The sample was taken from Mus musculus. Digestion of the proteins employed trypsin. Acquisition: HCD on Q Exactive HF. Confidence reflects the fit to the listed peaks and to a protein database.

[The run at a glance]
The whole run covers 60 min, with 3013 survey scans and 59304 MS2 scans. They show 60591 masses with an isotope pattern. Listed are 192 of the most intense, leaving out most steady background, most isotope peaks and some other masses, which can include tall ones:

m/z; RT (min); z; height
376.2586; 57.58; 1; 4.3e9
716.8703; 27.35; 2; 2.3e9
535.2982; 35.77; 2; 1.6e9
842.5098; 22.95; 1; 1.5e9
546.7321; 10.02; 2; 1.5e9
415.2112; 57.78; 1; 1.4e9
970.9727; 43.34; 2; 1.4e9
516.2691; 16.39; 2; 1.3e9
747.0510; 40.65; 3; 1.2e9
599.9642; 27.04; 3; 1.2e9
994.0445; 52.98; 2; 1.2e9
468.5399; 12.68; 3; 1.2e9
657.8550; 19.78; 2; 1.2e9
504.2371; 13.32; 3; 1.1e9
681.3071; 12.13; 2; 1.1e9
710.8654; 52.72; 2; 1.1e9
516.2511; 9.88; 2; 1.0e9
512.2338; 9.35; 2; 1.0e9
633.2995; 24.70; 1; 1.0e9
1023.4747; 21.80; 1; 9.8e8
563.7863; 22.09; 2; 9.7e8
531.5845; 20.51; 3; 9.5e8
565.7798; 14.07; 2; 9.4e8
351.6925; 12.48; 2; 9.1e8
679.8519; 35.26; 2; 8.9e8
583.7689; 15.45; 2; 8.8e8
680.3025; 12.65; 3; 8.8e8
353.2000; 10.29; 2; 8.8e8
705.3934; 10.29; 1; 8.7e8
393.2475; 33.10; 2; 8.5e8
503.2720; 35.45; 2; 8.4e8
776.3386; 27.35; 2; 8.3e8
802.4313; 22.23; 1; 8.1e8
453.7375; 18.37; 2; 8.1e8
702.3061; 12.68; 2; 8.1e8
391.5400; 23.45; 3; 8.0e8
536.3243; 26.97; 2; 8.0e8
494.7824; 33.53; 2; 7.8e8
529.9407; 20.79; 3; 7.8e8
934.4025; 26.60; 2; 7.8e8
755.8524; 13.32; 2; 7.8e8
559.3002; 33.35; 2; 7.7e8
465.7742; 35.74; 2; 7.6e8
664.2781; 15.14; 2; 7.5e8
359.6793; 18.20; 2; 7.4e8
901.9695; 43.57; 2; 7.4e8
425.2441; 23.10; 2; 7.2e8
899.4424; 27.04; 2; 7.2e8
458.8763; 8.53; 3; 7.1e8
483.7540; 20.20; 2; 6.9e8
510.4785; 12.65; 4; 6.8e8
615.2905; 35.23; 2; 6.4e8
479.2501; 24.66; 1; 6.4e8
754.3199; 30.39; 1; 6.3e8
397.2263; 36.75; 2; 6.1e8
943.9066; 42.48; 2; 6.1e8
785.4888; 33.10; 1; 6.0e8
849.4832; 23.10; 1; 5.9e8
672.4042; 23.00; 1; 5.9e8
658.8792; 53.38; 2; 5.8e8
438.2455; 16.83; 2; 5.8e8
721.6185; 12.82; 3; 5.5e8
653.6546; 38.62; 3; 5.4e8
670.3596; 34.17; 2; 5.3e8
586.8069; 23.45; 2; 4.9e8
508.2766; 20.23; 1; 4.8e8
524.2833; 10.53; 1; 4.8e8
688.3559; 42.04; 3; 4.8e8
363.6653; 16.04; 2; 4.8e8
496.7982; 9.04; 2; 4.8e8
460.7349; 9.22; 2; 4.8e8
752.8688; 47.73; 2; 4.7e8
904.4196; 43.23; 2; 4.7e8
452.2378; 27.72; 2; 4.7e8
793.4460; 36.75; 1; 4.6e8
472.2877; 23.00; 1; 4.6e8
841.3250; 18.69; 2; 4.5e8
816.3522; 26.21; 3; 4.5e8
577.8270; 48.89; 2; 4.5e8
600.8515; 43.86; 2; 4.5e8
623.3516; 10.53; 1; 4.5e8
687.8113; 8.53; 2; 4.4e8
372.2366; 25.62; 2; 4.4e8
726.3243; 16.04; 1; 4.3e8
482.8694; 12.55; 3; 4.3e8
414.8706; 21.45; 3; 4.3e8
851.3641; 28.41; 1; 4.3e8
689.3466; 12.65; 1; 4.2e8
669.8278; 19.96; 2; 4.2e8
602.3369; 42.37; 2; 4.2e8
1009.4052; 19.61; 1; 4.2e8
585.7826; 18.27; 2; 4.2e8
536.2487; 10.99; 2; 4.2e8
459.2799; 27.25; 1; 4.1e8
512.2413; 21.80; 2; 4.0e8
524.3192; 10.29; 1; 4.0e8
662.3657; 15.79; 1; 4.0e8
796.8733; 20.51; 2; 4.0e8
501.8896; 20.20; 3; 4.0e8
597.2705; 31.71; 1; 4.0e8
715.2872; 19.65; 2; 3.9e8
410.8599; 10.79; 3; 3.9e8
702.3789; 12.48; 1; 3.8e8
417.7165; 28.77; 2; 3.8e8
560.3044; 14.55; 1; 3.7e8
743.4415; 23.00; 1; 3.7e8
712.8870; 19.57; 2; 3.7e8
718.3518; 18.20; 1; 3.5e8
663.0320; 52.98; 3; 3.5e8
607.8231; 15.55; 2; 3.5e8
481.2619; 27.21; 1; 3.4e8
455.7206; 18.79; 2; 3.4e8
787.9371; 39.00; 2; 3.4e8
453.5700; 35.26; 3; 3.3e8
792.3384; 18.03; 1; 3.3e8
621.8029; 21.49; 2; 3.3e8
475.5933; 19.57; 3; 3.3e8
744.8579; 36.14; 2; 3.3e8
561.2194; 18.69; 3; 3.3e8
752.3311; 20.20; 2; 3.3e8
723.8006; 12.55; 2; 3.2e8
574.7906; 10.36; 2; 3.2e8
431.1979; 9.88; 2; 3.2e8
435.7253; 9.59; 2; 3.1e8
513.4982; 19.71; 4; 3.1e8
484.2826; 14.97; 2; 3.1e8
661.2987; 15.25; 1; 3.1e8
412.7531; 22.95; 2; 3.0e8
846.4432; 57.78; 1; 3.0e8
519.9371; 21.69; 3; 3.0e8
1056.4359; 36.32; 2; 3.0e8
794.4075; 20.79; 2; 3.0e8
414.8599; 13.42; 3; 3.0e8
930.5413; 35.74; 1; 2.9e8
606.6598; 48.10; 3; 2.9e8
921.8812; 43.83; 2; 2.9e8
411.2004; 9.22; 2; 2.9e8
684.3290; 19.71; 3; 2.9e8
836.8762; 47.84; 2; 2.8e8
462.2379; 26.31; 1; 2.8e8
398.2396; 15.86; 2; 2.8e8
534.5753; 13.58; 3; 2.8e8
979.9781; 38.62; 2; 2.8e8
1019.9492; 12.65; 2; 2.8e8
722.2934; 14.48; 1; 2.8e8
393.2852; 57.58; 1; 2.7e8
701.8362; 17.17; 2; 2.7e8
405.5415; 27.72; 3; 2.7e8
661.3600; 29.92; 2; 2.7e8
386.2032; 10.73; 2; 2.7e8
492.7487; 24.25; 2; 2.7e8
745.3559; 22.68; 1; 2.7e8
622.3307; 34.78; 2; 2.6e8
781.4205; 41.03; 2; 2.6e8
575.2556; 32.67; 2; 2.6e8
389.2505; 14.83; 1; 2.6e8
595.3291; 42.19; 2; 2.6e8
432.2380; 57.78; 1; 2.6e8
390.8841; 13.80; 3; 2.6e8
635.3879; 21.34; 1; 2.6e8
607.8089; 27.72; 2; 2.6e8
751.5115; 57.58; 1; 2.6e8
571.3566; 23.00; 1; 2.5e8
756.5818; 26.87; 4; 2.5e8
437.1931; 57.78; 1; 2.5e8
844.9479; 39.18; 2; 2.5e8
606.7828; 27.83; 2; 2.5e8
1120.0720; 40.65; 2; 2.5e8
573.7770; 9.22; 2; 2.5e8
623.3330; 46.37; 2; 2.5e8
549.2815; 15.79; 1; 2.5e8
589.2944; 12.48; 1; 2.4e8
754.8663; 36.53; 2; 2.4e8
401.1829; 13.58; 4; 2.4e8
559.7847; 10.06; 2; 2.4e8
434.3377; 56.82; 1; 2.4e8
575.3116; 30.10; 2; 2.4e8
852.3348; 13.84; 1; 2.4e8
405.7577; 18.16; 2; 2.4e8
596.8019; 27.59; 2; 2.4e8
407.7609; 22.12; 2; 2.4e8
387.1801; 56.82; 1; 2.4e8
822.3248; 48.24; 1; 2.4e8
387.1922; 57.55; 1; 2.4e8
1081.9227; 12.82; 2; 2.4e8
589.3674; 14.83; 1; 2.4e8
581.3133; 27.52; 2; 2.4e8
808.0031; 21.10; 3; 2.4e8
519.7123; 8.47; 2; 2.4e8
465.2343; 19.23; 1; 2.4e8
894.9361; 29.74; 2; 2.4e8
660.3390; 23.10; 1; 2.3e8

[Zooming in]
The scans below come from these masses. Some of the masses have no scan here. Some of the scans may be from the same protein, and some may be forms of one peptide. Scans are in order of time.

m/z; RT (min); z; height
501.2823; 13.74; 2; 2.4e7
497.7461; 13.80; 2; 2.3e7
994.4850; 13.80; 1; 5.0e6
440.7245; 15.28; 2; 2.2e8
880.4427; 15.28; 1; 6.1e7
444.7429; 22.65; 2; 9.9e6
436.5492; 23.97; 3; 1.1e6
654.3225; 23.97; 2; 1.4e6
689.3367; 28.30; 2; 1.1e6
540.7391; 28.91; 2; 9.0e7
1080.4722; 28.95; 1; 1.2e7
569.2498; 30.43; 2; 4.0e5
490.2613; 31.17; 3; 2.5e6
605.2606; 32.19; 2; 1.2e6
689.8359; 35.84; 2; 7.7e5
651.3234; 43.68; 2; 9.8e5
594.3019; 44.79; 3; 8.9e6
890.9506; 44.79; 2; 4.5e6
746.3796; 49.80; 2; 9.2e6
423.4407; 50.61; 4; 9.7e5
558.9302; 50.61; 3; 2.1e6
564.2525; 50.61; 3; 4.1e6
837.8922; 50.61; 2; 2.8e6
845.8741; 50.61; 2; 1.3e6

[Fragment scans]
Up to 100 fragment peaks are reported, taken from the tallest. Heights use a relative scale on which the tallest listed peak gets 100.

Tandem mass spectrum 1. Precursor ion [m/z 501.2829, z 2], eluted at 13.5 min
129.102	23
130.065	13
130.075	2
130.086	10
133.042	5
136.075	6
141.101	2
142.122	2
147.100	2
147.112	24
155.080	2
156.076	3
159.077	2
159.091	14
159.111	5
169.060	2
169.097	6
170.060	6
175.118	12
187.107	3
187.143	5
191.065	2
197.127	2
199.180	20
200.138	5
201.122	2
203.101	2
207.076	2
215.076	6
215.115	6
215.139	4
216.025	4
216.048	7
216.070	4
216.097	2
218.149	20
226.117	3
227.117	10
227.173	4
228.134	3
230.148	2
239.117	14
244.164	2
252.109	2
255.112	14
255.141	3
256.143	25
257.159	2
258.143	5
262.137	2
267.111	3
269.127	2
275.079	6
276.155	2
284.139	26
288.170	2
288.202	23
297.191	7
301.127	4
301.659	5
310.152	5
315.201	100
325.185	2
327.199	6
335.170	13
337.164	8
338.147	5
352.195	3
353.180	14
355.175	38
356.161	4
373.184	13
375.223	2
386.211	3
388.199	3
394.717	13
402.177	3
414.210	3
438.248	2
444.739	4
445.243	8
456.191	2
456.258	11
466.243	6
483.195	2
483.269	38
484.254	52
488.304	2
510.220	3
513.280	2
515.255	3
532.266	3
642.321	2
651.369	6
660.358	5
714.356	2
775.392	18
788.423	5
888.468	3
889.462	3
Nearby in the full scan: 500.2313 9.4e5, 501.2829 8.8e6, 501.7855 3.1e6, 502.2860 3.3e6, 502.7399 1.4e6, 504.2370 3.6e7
Identified fragments:
ion	m/z
y1	175.12
a2	199.18
b2	227.17
y2	288.20
y6++	388.20
y7++	444.74
y4	532.27
y5	660.36
b6	714.36
y6	775.39
y7	888.47
Candidate: IIDKEDLR (0.75)
Source protein: Myosin regulatory light chain 11 (Myl11, P97457), if the peptide is right

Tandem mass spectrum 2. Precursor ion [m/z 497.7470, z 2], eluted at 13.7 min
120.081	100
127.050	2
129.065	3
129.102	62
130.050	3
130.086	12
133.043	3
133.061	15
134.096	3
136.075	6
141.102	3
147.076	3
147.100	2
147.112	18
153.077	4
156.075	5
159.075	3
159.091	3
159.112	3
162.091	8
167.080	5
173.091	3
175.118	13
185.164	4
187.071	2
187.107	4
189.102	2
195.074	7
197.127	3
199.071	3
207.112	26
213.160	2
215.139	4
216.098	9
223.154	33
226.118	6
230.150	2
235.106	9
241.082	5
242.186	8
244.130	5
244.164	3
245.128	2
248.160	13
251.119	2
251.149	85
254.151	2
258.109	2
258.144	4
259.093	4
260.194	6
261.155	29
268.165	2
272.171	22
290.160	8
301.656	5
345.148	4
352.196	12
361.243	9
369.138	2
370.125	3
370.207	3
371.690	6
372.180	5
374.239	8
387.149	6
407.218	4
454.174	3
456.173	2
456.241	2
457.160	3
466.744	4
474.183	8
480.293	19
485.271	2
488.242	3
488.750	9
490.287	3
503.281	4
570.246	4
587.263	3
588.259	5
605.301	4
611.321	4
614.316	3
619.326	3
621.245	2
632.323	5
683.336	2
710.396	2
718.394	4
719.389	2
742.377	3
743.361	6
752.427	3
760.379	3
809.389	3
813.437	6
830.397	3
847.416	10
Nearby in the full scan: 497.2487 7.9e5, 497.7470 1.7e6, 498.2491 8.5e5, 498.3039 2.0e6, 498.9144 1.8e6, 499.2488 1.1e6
Identified fragments:
ion	m/z
imm. F	120.08
y1	133.06
a2	207.11
b2	235.11
y2-NH3	244.13
y2	261.16
internal QEE-H2O	369.14
y6-H2O++	371.69
y6-NH3++	372.18
y3	374.24
internal QEE	387.15
internal SQEE	474.18
y4-H2O	485.27
y4	503.28
y5-H2O	614.32
b5	621.25
y5	632.32
y6-H2O	742.38
y6-NH3	743.36
y6	760.38
y7	847.42
Candidate: FSQEEIKN (0.99)
Source protein: Myosin regulatory light chain 11 (Myl11, P97457)

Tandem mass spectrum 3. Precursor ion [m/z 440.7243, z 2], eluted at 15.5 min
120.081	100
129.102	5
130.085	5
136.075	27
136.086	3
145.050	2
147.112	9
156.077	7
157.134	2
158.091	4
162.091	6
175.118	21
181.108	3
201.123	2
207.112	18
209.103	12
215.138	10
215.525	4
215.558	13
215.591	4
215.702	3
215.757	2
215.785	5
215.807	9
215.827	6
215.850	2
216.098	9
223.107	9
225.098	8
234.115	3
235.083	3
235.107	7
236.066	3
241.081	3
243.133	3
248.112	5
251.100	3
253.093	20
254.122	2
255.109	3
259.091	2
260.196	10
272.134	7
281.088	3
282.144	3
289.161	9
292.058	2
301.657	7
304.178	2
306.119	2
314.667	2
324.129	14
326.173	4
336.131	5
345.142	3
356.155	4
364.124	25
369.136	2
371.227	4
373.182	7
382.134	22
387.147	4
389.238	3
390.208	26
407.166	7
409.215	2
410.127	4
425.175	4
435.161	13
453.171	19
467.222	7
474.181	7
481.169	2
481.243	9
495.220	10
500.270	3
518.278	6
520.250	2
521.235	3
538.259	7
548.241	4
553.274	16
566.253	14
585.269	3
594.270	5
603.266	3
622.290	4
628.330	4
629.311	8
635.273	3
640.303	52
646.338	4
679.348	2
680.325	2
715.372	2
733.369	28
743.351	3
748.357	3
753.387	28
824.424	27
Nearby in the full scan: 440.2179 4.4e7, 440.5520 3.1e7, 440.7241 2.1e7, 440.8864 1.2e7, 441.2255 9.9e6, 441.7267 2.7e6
Against scan 2, the neutral mass is about 114.05 Da lighter. The peaks in common include that scan's b2. Shifted by that mass: that scan's y2 to 147.11 (y1 here), y3 to 260.20 (y2 here), y4 to 389.24 (y3 here), y5 to 518.28 (y4 here), y6 to 646.34 (y5 here).
Identified fragments:
ion	m/z
imm. F	120.08
y1-H2O	129.10
y1-NH3	130.09
y1	147.11
a2	207.11
b2	235.11
y2	260.20
y5-H2O++	314.67
internal SQE	345.14
internal QEE-H2O	369.14
y3-H2O	371.23
internal QEE	387.15
y3	389.24
internal SQEE	474.18
y4-H2O	500.27
y4	518.28
y5-H2O	628.33
y5-NH3	629.31
y5	646.34
y6	733.37
Candidate: FSQEEIK (0.99)
Source protein: Myosin regulatory light chain 11 (Myl11, P97457) (or a close relative)

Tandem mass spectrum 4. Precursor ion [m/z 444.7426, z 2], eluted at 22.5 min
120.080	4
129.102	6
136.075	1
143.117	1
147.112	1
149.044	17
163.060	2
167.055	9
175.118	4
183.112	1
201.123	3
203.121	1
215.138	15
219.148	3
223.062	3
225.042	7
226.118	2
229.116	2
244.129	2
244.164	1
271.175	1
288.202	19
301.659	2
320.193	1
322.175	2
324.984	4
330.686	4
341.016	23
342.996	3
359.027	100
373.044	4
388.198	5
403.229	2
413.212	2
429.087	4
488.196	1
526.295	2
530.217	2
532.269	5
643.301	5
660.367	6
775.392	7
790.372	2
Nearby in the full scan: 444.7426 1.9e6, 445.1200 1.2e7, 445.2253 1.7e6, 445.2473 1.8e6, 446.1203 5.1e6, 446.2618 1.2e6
Identified fragments:
ion	m/z
y1	175.12
a2	201.12
b2	229.12
y2-NH3	271.18
y2	288.20
y5-NH3++	322.18
y5++	330.69
y6++	388.20
y3	403.23
internal DKED	488.20
y4	532.27
y5	660.37
y6	775.39
Candidate: IDKEDLR (0.99)
Source protein: Myosin regulatory light chain 11 (Myl11, P97457) (or a close relative)

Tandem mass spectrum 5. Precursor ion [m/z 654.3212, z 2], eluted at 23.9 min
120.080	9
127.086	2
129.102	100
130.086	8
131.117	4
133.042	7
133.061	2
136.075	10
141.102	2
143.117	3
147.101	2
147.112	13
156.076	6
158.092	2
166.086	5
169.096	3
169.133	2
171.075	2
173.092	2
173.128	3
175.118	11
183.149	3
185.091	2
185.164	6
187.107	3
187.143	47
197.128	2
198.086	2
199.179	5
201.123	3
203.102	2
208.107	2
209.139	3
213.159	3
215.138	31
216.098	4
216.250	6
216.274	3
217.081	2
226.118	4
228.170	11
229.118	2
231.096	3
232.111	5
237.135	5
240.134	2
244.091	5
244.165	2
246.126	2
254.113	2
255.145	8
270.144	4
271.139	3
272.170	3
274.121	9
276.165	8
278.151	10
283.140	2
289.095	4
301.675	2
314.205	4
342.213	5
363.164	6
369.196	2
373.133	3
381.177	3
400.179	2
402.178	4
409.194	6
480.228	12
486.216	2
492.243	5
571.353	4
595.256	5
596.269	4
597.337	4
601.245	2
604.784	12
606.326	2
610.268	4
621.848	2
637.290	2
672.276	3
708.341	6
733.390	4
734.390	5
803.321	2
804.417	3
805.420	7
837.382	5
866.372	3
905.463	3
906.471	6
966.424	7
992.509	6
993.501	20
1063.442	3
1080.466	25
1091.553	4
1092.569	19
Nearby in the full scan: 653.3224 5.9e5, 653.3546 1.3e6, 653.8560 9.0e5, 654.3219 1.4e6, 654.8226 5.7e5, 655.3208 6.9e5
Identified fragments:
ion	m/z
y1-H2O	129.10
y1-NH3	130.09
y1	147.11
b2	228.17
y2	278.15
b3	342.21
internal NEE	373.13
y3	409.19
y4	480.23
internal NEEL	486.22
y5	595.26
y10-NH3++	596.27
y10++	604.78
y6	708.34
y7	837.38
y8	966.42
y9-NH3	1063.44
y9	1080.47
Candidate: VKNEELDAMMK (0.99)
Source protein: Myosin regulatory light chain 11 (Myl11, P97457)

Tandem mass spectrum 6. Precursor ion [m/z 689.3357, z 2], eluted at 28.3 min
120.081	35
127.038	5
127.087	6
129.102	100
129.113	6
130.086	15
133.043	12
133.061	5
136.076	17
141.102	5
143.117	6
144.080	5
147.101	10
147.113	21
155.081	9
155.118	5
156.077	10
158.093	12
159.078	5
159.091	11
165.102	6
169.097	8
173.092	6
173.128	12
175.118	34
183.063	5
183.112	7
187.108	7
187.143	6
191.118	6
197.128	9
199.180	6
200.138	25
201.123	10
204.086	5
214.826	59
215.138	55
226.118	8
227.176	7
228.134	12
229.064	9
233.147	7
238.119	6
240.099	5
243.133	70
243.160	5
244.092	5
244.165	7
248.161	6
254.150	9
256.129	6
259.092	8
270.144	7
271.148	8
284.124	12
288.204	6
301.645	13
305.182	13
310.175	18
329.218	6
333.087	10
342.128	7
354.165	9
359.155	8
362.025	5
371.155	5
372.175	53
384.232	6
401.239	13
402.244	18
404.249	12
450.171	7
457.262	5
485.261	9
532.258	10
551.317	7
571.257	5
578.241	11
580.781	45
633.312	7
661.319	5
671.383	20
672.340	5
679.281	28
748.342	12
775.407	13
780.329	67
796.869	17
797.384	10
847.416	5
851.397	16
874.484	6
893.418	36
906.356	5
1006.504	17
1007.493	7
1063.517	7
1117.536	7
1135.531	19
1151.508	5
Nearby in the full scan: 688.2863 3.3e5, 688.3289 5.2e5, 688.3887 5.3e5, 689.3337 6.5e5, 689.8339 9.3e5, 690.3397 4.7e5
Identified fragments:
ion	m/z
imm. R	129.11
imm. C(cam)	133.04
y1-NH3	158.09
y1	175.12
a2	215.14
b2	243.13
b3-H2O	354.17
b3	372.18
y3	450.17
a4	457.26
b4	485.26
y4	578.24
y5	679.28
y6	780.33
y7	893.42
y8	1006.50
y9-H2O	1117.54
y9	1135.53
Candidate: LEELLTTQC[+57.0215]DR (0.99)
Source protein: Myosin regulatory light chain 11 (Myl11, P97457)

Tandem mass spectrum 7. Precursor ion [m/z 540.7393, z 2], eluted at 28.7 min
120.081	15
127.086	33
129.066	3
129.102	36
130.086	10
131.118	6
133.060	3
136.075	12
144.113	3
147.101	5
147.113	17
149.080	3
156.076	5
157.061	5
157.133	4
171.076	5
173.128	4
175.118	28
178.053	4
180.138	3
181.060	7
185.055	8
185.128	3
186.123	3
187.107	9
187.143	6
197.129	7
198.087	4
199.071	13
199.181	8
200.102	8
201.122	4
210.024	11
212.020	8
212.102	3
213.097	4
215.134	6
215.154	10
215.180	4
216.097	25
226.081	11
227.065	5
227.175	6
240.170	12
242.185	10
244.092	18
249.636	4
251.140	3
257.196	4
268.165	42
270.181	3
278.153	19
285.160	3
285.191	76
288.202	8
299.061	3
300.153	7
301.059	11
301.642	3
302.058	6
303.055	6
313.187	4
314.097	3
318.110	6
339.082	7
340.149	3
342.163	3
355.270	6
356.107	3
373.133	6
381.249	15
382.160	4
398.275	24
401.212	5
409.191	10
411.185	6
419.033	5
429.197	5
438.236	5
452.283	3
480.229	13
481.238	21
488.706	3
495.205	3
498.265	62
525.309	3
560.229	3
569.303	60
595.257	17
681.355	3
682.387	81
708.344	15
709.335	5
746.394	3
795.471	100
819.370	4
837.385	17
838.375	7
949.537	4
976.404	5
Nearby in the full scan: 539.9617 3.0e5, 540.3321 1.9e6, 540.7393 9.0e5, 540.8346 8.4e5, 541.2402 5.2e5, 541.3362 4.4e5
Against scan 5, this peptide measures about 227.16 Da lighter. The peaks in common include scan 5's y1, y2, y3, y4, y5, y6 and y7.
Identified fragments:
ion	m/z
y1-H2O	129.10
y1-NH3	130.09
y1	147.11
a2	216.10
b2-H2O	226.08
b2-NH3	227.07
b2	244.09
y2	278.15
b3-NH3	356.11
b3	373.13
y3	409.19
y4	480.23
y5	595.26
y6	708.34
y7-H2O	819.37
y7	837.39
Candidate: NEELDAMMK (0.99)
Source protein: Myosin regulatory light chain 11 (Myl11, P97457)

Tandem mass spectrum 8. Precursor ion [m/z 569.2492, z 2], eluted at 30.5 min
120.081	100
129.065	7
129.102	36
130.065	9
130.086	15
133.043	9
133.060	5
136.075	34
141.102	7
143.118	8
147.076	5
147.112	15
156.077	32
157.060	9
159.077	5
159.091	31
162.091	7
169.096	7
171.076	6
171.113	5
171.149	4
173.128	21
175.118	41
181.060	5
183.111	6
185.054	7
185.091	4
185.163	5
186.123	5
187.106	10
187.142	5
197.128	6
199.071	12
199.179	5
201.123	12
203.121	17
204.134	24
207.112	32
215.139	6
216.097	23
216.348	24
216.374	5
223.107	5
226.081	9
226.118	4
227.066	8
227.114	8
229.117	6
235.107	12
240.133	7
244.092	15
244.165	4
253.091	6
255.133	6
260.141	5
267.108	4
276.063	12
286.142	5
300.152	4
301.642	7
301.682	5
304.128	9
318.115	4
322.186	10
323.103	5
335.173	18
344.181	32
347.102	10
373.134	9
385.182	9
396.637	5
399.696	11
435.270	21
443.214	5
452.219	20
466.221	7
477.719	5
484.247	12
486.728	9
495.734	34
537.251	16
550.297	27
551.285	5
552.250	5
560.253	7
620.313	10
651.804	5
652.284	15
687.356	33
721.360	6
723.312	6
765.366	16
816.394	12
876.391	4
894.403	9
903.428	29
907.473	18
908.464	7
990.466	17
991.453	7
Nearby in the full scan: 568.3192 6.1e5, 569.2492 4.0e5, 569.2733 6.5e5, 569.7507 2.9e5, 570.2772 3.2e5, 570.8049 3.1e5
Against scan 7, this peptide measures about 57.02 Da heavier. Recurring here: that scan's b2, b3 and y1. Shifted by that mass: that scan's y2 to 335.17, y4 to 537.25, y6 to 765.37, y7 to 894.40.
Identified fragments:
ion	m/z
y1-H2O	129.10
y1-NH3	130.09
y1	147.11
a2	216.10
b2-H2O	226.08
b2-NH3	227.07
b2	244.09
y2	335.17
b3	373.13
y4	537.25
y6	765.37
y7-H2O	876.39
y7	894.40
Candidate: NEELDAMM[+57.0215]K (0.65) or NEELDAM[+57.0215]MK (0.05)
The fragments leave the site open.
Source protein: Myosin regulatory light chain 11 (Myl11, P97457), if the peptide is right

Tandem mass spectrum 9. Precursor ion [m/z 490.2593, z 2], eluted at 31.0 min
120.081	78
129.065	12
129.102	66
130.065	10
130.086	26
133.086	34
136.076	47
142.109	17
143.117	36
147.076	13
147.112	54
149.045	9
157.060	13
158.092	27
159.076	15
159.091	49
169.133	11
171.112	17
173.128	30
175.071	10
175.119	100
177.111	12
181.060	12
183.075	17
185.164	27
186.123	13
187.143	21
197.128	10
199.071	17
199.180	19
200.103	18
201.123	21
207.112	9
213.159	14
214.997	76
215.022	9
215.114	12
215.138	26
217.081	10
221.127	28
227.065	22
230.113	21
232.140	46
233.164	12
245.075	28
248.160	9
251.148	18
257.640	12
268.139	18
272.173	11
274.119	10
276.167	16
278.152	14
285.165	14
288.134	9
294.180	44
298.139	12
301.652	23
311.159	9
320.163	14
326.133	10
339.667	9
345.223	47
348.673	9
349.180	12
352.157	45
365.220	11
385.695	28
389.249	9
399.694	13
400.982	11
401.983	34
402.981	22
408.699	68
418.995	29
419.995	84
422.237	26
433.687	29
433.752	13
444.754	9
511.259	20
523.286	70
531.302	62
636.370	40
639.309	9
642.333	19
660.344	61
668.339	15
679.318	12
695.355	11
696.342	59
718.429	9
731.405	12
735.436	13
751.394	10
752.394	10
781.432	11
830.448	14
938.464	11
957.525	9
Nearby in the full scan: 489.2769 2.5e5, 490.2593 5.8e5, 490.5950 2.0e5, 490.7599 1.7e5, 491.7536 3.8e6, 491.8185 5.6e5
Identified fragments:
ion	m/z
imm. F	120.08
y1-H2O	129.10
y1-NH3	130.09
y1	147.11
a2	217.08
b2-H2O	227.07
b2	245.08
y2-H2O	276.17
y2	294.18
b3-H2O	326.13
y3	365.22
y4	422.24
y5	523.29
y6	636.37
y7	735.44
Candidate: EDVITGAFK (0.99)
Source protein: Myosin regulatory light chain 11 (Myl11, P97457)

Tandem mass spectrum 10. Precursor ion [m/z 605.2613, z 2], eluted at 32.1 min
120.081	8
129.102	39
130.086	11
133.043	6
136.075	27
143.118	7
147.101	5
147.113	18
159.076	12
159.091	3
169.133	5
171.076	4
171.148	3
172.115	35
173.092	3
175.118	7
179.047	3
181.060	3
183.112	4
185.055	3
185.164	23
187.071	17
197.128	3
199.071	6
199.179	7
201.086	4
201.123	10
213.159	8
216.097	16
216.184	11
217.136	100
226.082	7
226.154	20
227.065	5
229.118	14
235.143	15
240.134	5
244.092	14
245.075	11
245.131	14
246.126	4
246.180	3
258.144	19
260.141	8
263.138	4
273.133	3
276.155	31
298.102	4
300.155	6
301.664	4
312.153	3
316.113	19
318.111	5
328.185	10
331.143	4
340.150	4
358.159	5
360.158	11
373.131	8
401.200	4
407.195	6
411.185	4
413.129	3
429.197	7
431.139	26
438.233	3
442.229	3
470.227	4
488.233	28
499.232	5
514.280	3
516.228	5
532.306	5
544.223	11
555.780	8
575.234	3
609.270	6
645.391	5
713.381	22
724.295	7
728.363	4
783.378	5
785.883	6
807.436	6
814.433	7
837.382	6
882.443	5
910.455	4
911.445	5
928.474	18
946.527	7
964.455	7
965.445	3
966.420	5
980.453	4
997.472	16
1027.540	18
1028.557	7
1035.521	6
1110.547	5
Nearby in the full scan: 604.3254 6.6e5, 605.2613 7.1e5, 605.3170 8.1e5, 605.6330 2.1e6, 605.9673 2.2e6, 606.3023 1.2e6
Against scan 7, the neutral mass is about 129.04 Da heavier. Shared peaks include scan 7's b2 and b3. Moved by the same mass: that scan's y1 to 276.16 (y2 here), y2 to 407.20 (y3 here), y4 to 609.27 (y5 here), y5 to 724.30 (y6 here), y6 to 837.38 (y7 here).
Identified fragments:
ion	m/z
a2	216.10
b2-H2O	226.08
b2-NH3	227.07
b2	244.09
y2-H2O	258.14
y2	276.16
b3	373.13
y3	407.20
y5	609.27
y6	724.30
y7	837.38
y8	966.42
Candidate: NEELDAMMKE (0.90)
Source protein: Myosin regulatory light chain 11 (Myl11, P97457)

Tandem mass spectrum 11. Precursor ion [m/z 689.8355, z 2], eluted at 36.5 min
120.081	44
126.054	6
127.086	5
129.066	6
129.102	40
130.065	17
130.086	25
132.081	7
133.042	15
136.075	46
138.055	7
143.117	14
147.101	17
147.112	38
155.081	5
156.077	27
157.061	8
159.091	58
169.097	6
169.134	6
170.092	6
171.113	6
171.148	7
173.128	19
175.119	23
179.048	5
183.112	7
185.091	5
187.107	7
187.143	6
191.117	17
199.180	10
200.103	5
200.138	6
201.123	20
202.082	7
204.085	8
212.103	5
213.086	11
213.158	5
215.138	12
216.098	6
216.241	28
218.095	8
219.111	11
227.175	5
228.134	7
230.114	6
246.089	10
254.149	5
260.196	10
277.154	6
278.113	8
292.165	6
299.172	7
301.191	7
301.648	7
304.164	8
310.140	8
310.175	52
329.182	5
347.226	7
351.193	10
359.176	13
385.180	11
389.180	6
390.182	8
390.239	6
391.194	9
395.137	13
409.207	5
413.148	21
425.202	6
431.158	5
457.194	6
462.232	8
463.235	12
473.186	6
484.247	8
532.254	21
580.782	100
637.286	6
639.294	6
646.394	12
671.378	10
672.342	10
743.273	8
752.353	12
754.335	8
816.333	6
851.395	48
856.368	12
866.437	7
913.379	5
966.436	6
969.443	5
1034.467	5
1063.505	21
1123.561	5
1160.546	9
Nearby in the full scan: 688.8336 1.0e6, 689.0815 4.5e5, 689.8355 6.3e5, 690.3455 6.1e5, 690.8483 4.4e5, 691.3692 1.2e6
Identified fragments:
ion	m/z
imm. F	120.08
y1-H2O	129.10
y1-NH3	130.09
imm. Y	136.08
y1	147.11
a2	191.12
b2	219.11
y2-H2O	292.17
internal PPD	310.14
y2	310.18
internal PPDV	409.21
y3	425.20
y10++	532.25
y11++	580.78
y7	752.35
y9	966.44
y10	1063.51
y11	1160.55
Candidate: AFPPDVGGNVDYK (0.99)
Source protein: Myosin regulatory light chain 11 (Myl11, P97457)

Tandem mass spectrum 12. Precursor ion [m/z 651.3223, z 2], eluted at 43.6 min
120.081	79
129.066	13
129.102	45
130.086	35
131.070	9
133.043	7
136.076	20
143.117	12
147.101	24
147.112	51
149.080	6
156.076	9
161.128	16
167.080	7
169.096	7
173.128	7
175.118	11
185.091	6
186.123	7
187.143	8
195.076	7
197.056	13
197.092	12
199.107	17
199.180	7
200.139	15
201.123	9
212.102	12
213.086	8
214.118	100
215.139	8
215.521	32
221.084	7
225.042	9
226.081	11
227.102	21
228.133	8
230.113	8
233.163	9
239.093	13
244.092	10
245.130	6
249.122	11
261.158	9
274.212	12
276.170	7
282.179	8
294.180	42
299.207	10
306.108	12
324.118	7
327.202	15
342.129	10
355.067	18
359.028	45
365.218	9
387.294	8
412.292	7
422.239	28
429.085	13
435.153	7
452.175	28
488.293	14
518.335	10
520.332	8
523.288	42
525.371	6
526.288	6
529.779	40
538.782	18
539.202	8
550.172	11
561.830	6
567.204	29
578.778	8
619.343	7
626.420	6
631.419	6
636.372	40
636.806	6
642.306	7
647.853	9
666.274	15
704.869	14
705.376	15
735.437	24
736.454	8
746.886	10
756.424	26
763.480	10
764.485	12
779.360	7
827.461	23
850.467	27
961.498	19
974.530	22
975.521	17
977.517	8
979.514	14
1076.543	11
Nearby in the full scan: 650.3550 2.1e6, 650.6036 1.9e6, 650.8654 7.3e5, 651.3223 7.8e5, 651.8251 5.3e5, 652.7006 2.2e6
Compared with scan 9, the neutral mass is about 322.13 Da heavier. Shared peaks include that scan's y1, y2, y3, y4, y5, y6 and y7. Shifted by that mass: that scan's b2 to 567.20 (b6 here).
Identified fragments:
ion	m/z
imm. F	120.08
b2	129.07
y1-H2O	129.10
y1-NH3	130.09
y1	147.11
internal TGA-H2O	212.10
b3	226.08
internal TGA	230.11
y2-H2O	276.17
y2	294.18
internal D[-18.0106]PE-H2O	306.11
internal D[-18.0106]PE	324.12
internal PED	342.13
y3	365.22
y4	422.24
b5	452.18
y5	523.29
y10-H2O++	529.78
y10++	538.78
b6	567.20
y11-NH3++	578.78
y6-NH3	619.34
y6	636.37
b7	666.27
y7	735.44
b8	779.36
y8	850.47
y9-H2O	961.50
y9	979.51
Candidate: GAD[-18.0106]PEDVITGAFK (0.55) or GADPE[-18.0106]DVITGAFK (0.30)
The fragments leave the site open.
Source protein: Myosin regulatory light chain 11 (Myl11, P97457)

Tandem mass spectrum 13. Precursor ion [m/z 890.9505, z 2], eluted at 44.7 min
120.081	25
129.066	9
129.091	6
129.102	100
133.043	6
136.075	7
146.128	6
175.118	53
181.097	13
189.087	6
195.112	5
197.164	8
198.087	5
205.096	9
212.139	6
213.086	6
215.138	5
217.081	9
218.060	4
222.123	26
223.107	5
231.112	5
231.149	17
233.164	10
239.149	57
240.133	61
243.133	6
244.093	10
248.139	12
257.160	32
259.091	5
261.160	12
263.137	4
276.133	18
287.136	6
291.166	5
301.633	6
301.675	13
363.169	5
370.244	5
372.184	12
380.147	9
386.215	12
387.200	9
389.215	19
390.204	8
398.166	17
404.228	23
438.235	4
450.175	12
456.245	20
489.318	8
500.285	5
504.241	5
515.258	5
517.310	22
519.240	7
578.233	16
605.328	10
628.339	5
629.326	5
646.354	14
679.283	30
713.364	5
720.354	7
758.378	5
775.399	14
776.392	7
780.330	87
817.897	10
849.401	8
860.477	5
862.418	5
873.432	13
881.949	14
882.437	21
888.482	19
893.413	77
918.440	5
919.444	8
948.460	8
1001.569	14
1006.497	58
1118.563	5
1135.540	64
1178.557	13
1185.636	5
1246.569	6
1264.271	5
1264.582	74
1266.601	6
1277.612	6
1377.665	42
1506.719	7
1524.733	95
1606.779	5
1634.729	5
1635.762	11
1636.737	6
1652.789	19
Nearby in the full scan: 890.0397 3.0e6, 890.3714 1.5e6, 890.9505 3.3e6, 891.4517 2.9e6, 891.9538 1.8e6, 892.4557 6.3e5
Relative to scan 6, the neutral mass is about 403.23 Da heavier. The peaks in common include scan 6's y1, y3, y4, y5, y6, y7, y8 and y9. Moved by the same mass: that scan's b2 to 646.35 (b5 here), b3 to 775.40 (b6 here), b4 to 888.48 (b7 here).
Identified fragments:
ion	m/z
imm. F	120.08
imm. C(cam)	133.04
y1	175.12
internal LT	215.14
internal FL-CO	233.16
b2-H2O	239.15
b2-NH3	240.13
internal LE	243.13
internal QF-CO	248.14
b2	257.16
internal EE	259.09
internal FL	261.16
internal QF	276.13
b3-H2O	386.22
b3-NH3	387.20
internal QFL	389.22
internal FLE	390.20
b3	404.23
y3	450.18
a4	489.32
b4-NH3	500.29
b4	517.31
internal FLEE	519.24
y4	578.23
b5-H2O	628.34
b5-NH3	629.33
b5	646.35
y5	679.28
b6	775.40
y6	780.33
y13-H2O++	817.90
precursor-H2O++	881.95
precursor-NH3++	882.44
b7	888.48
y7	893.41
b8	1001.57
y8	1006.50
y9	1135.54
y10-H2O	1246.57
y10	1264.58
y11	1377.67
y12-H2O	1506.72
y12	1524.73
b13	1606.78
y13-NH3	1635.76
y13	1652.79
Candidate: KQFLEELLTTQC[+57.0215]DR (0.99)
Source protein: Myosin regulatory light chain 11 (Myl11, P97457)

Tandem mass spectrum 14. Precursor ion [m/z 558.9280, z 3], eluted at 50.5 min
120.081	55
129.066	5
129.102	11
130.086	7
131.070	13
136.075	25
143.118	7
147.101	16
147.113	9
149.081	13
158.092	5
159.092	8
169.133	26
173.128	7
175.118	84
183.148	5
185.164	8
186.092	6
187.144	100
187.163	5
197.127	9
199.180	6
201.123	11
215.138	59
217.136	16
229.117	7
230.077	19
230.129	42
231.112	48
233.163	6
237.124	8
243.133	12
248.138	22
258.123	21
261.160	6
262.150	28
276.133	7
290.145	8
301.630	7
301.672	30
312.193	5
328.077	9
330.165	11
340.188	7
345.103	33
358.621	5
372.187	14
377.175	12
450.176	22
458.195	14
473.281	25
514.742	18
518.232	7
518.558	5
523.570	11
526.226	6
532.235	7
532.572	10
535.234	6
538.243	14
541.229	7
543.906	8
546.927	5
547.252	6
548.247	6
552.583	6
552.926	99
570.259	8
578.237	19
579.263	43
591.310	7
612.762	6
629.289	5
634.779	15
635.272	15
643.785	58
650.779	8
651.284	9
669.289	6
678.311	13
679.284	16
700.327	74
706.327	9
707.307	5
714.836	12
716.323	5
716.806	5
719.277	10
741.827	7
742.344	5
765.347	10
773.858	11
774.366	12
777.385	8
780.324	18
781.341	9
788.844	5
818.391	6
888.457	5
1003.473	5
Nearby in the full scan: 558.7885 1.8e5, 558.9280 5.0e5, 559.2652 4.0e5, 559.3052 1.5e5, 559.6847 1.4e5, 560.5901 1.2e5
Compared with scan 13, this peptide measures about 106.12 Da lighter. Shared peaks include scan 13's y1, y3, y4, y5 and y6. Shifted by that mass: that scan's b6 to 669.29 (b5 here).
Identified fragments:
ion	m/z
imm. F	120.08
y1-NH3	158.09
y1	175.12
a2	248.14
b2-H2O	258.12
b2	276.13
y2	290.15
b3-NH3	372.19
y3	450.18
internal FLEE[+21.9819]	541.23
precursor-H2O+++	552.93
y9-H2O++	570.26
y4	578.24
y9++	579.26
y10-H2O++	634.78
y10-NH3++	635.27
y10++	643.79
b5-H2O	651.28
b5	669.29
y5	679.28
y11++	700.33
b6-NH3	765.35
y12++	773.86
y12++ isotope	774.37
y6	780.32
Candidate: QFLEELLTTQC[+57.0215]DR with a sodium ion in place of a proton (+21.982 Da) (unlocalised) (0.90)
Source protein: Myosin regulatory light chain 11 (Myl11, P97457)

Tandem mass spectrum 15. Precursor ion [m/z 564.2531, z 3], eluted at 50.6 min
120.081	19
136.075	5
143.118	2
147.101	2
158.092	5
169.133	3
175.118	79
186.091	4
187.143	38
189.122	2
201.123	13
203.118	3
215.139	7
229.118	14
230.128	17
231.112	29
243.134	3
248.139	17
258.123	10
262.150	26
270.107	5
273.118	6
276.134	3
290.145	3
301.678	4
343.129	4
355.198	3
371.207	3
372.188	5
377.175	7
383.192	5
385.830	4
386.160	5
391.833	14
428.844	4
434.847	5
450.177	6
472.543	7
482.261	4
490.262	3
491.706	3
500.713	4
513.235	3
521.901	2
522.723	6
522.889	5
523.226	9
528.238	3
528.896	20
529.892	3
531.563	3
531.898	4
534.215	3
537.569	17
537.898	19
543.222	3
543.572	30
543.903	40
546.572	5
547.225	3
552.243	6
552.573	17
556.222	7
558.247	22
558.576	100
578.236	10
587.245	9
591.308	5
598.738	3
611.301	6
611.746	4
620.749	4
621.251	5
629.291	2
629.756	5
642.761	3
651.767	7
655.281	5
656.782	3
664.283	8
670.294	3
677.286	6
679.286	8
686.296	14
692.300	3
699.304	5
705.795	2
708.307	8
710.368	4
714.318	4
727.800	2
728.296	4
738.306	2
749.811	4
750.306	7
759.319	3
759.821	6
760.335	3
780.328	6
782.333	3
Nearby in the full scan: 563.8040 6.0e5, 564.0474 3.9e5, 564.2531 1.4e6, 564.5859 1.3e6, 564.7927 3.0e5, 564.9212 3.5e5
Compared with scan 14, this peptide measures about 15.98 Da heavier. The peaks in common include scan 14's b2, y1, y2, y3, y4, y5 and y6. Shifted by that mass, divided by the ion's charge: scan 14's y9++ to 587.25, y10++ to 651.77, y11++ to 708.31.
Identified fragments:
ion	m/z
imm. F	120.08
y1-NH3	158.09
y1	175.12
a2	248.14
b2-H2O	258.12
y2-NH3	273.12
b2	276.13
y2	290.15
b3-H2O	371.21
b3-NH3	372.19
y10+++	434.85
y3	450.18
y11+++	472.54
precursor-H2O+++	558.25
precursor-NH3+++	558.58
y4	578.24
y9++	587.25
y10-H2O++	642.76
y10++	651.77
y5	679.29
y11-H2O++	699.30
y11++	708.31
y6	780.33
Candidate: QFLEELLTTQC[+57.0215]DR plus a calcium ion in place of two protons (+37.947 Da), site not determined (0.90)
Source protein: Myosin regulatory light chain 11 (Myl11, P97457)

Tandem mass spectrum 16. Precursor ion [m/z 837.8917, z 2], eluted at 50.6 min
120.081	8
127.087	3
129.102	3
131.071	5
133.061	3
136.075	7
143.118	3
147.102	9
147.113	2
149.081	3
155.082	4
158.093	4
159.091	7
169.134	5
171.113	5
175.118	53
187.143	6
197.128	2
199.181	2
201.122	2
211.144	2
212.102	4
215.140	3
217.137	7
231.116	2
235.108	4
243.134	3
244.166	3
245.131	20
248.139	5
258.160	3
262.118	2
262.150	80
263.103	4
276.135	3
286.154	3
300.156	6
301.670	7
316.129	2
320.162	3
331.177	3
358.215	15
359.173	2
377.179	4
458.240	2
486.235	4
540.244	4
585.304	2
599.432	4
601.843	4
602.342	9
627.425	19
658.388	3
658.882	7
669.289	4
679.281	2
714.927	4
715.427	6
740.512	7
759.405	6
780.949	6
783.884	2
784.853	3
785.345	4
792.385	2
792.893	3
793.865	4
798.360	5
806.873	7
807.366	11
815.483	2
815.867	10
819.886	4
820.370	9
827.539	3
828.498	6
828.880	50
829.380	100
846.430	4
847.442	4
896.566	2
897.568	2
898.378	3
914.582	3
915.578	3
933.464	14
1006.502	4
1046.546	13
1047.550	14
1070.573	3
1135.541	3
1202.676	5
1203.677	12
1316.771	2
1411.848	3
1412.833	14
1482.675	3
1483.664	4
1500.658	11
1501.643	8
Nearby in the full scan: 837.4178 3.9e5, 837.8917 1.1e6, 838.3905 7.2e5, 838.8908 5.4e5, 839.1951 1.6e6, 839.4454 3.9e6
Identified fragments: -
Candidate: none found

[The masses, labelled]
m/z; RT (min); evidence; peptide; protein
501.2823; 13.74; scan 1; IIDKEDLR (uncertain); Myl11, if the peptide is right
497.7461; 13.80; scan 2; FSQEEIKN; Myl11
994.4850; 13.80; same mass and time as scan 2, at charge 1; FSQEEIKN; Myl11
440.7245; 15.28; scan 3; FSQEEIK; Myl11 (or a close relative)
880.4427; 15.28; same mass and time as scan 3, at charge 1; FSQEEIK; Myl11 (or a close relative)
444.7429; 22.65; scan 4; IDKEDLR; Myl11 (or a close relative)
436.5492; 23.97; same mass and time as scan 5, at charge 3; VKNEELDAMMK; Myl11
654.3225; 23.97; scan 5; VKNEELDAMMK; Myl11
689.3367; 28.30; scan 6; LEELLTTQC[+57.0215]DR; Myl11
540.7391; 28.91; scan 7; NEELDAMMK; Myl11
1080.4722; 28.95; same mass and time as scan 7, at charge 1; NEELDAMMK; Myl11
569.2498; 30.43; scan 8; NEELDAMM[+57.0215]K (uncertain); Myl11, if the peptide is right
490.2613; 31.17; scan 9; EDVITGAFK; Myl11
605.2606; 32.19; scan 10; NEELDAMMKE; Myl11
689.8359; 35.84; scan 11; AFPPDVGGNVDYK; Myl11
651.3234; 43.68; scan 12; GAD[-18.0106]PEDVITGAFK (site uncertain); Myl11
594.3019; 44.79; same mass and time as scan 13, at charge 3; KQFLEELLTTQC[+57.0215]DR; Myl11
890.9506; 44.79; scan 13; KQFLEELLTTQC[+57.0215]DR; Myl11
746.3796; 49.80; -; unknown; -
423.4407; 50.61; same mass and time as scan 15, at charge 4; QFLEELLTTQC[+57.0215]DR with a calcium ion in place of two protons (+37.947 Da); the site is not settled; Myl11
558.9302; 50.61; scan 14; QFLEELLTTQC[+57.0215]DR and a sodium ion in place of a proton (+21.982 Da), position not fixed by the fragments; Myl11
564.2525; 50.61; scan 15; QFLEELLTTQC[+57.0215]DR plus a calcium ion in place of two protons (+37.947 Da), site not determined; Myl11
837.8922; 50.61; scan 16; unknown; -
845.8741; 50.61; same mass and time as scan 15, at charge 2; QFLEELLTTQC[+57.0215]DR with a calcium ion in place of two protons (+37.947 Da) (unlocalised); Myl11

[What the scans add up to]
- Scans 2, 3, 4, 5, 6, 7, 9, 10, 11, 12, 13, 14 and 15: 12 peptides of Myosin regulatory light chain 11 (Myl11, P97457). These scans cover residues 45-51, 62-73, 93-105, 117-138 and 142-154 of its 169 residues. 2 of the peptides could also come from a close relative. Scans 1 and 8 may belong here too.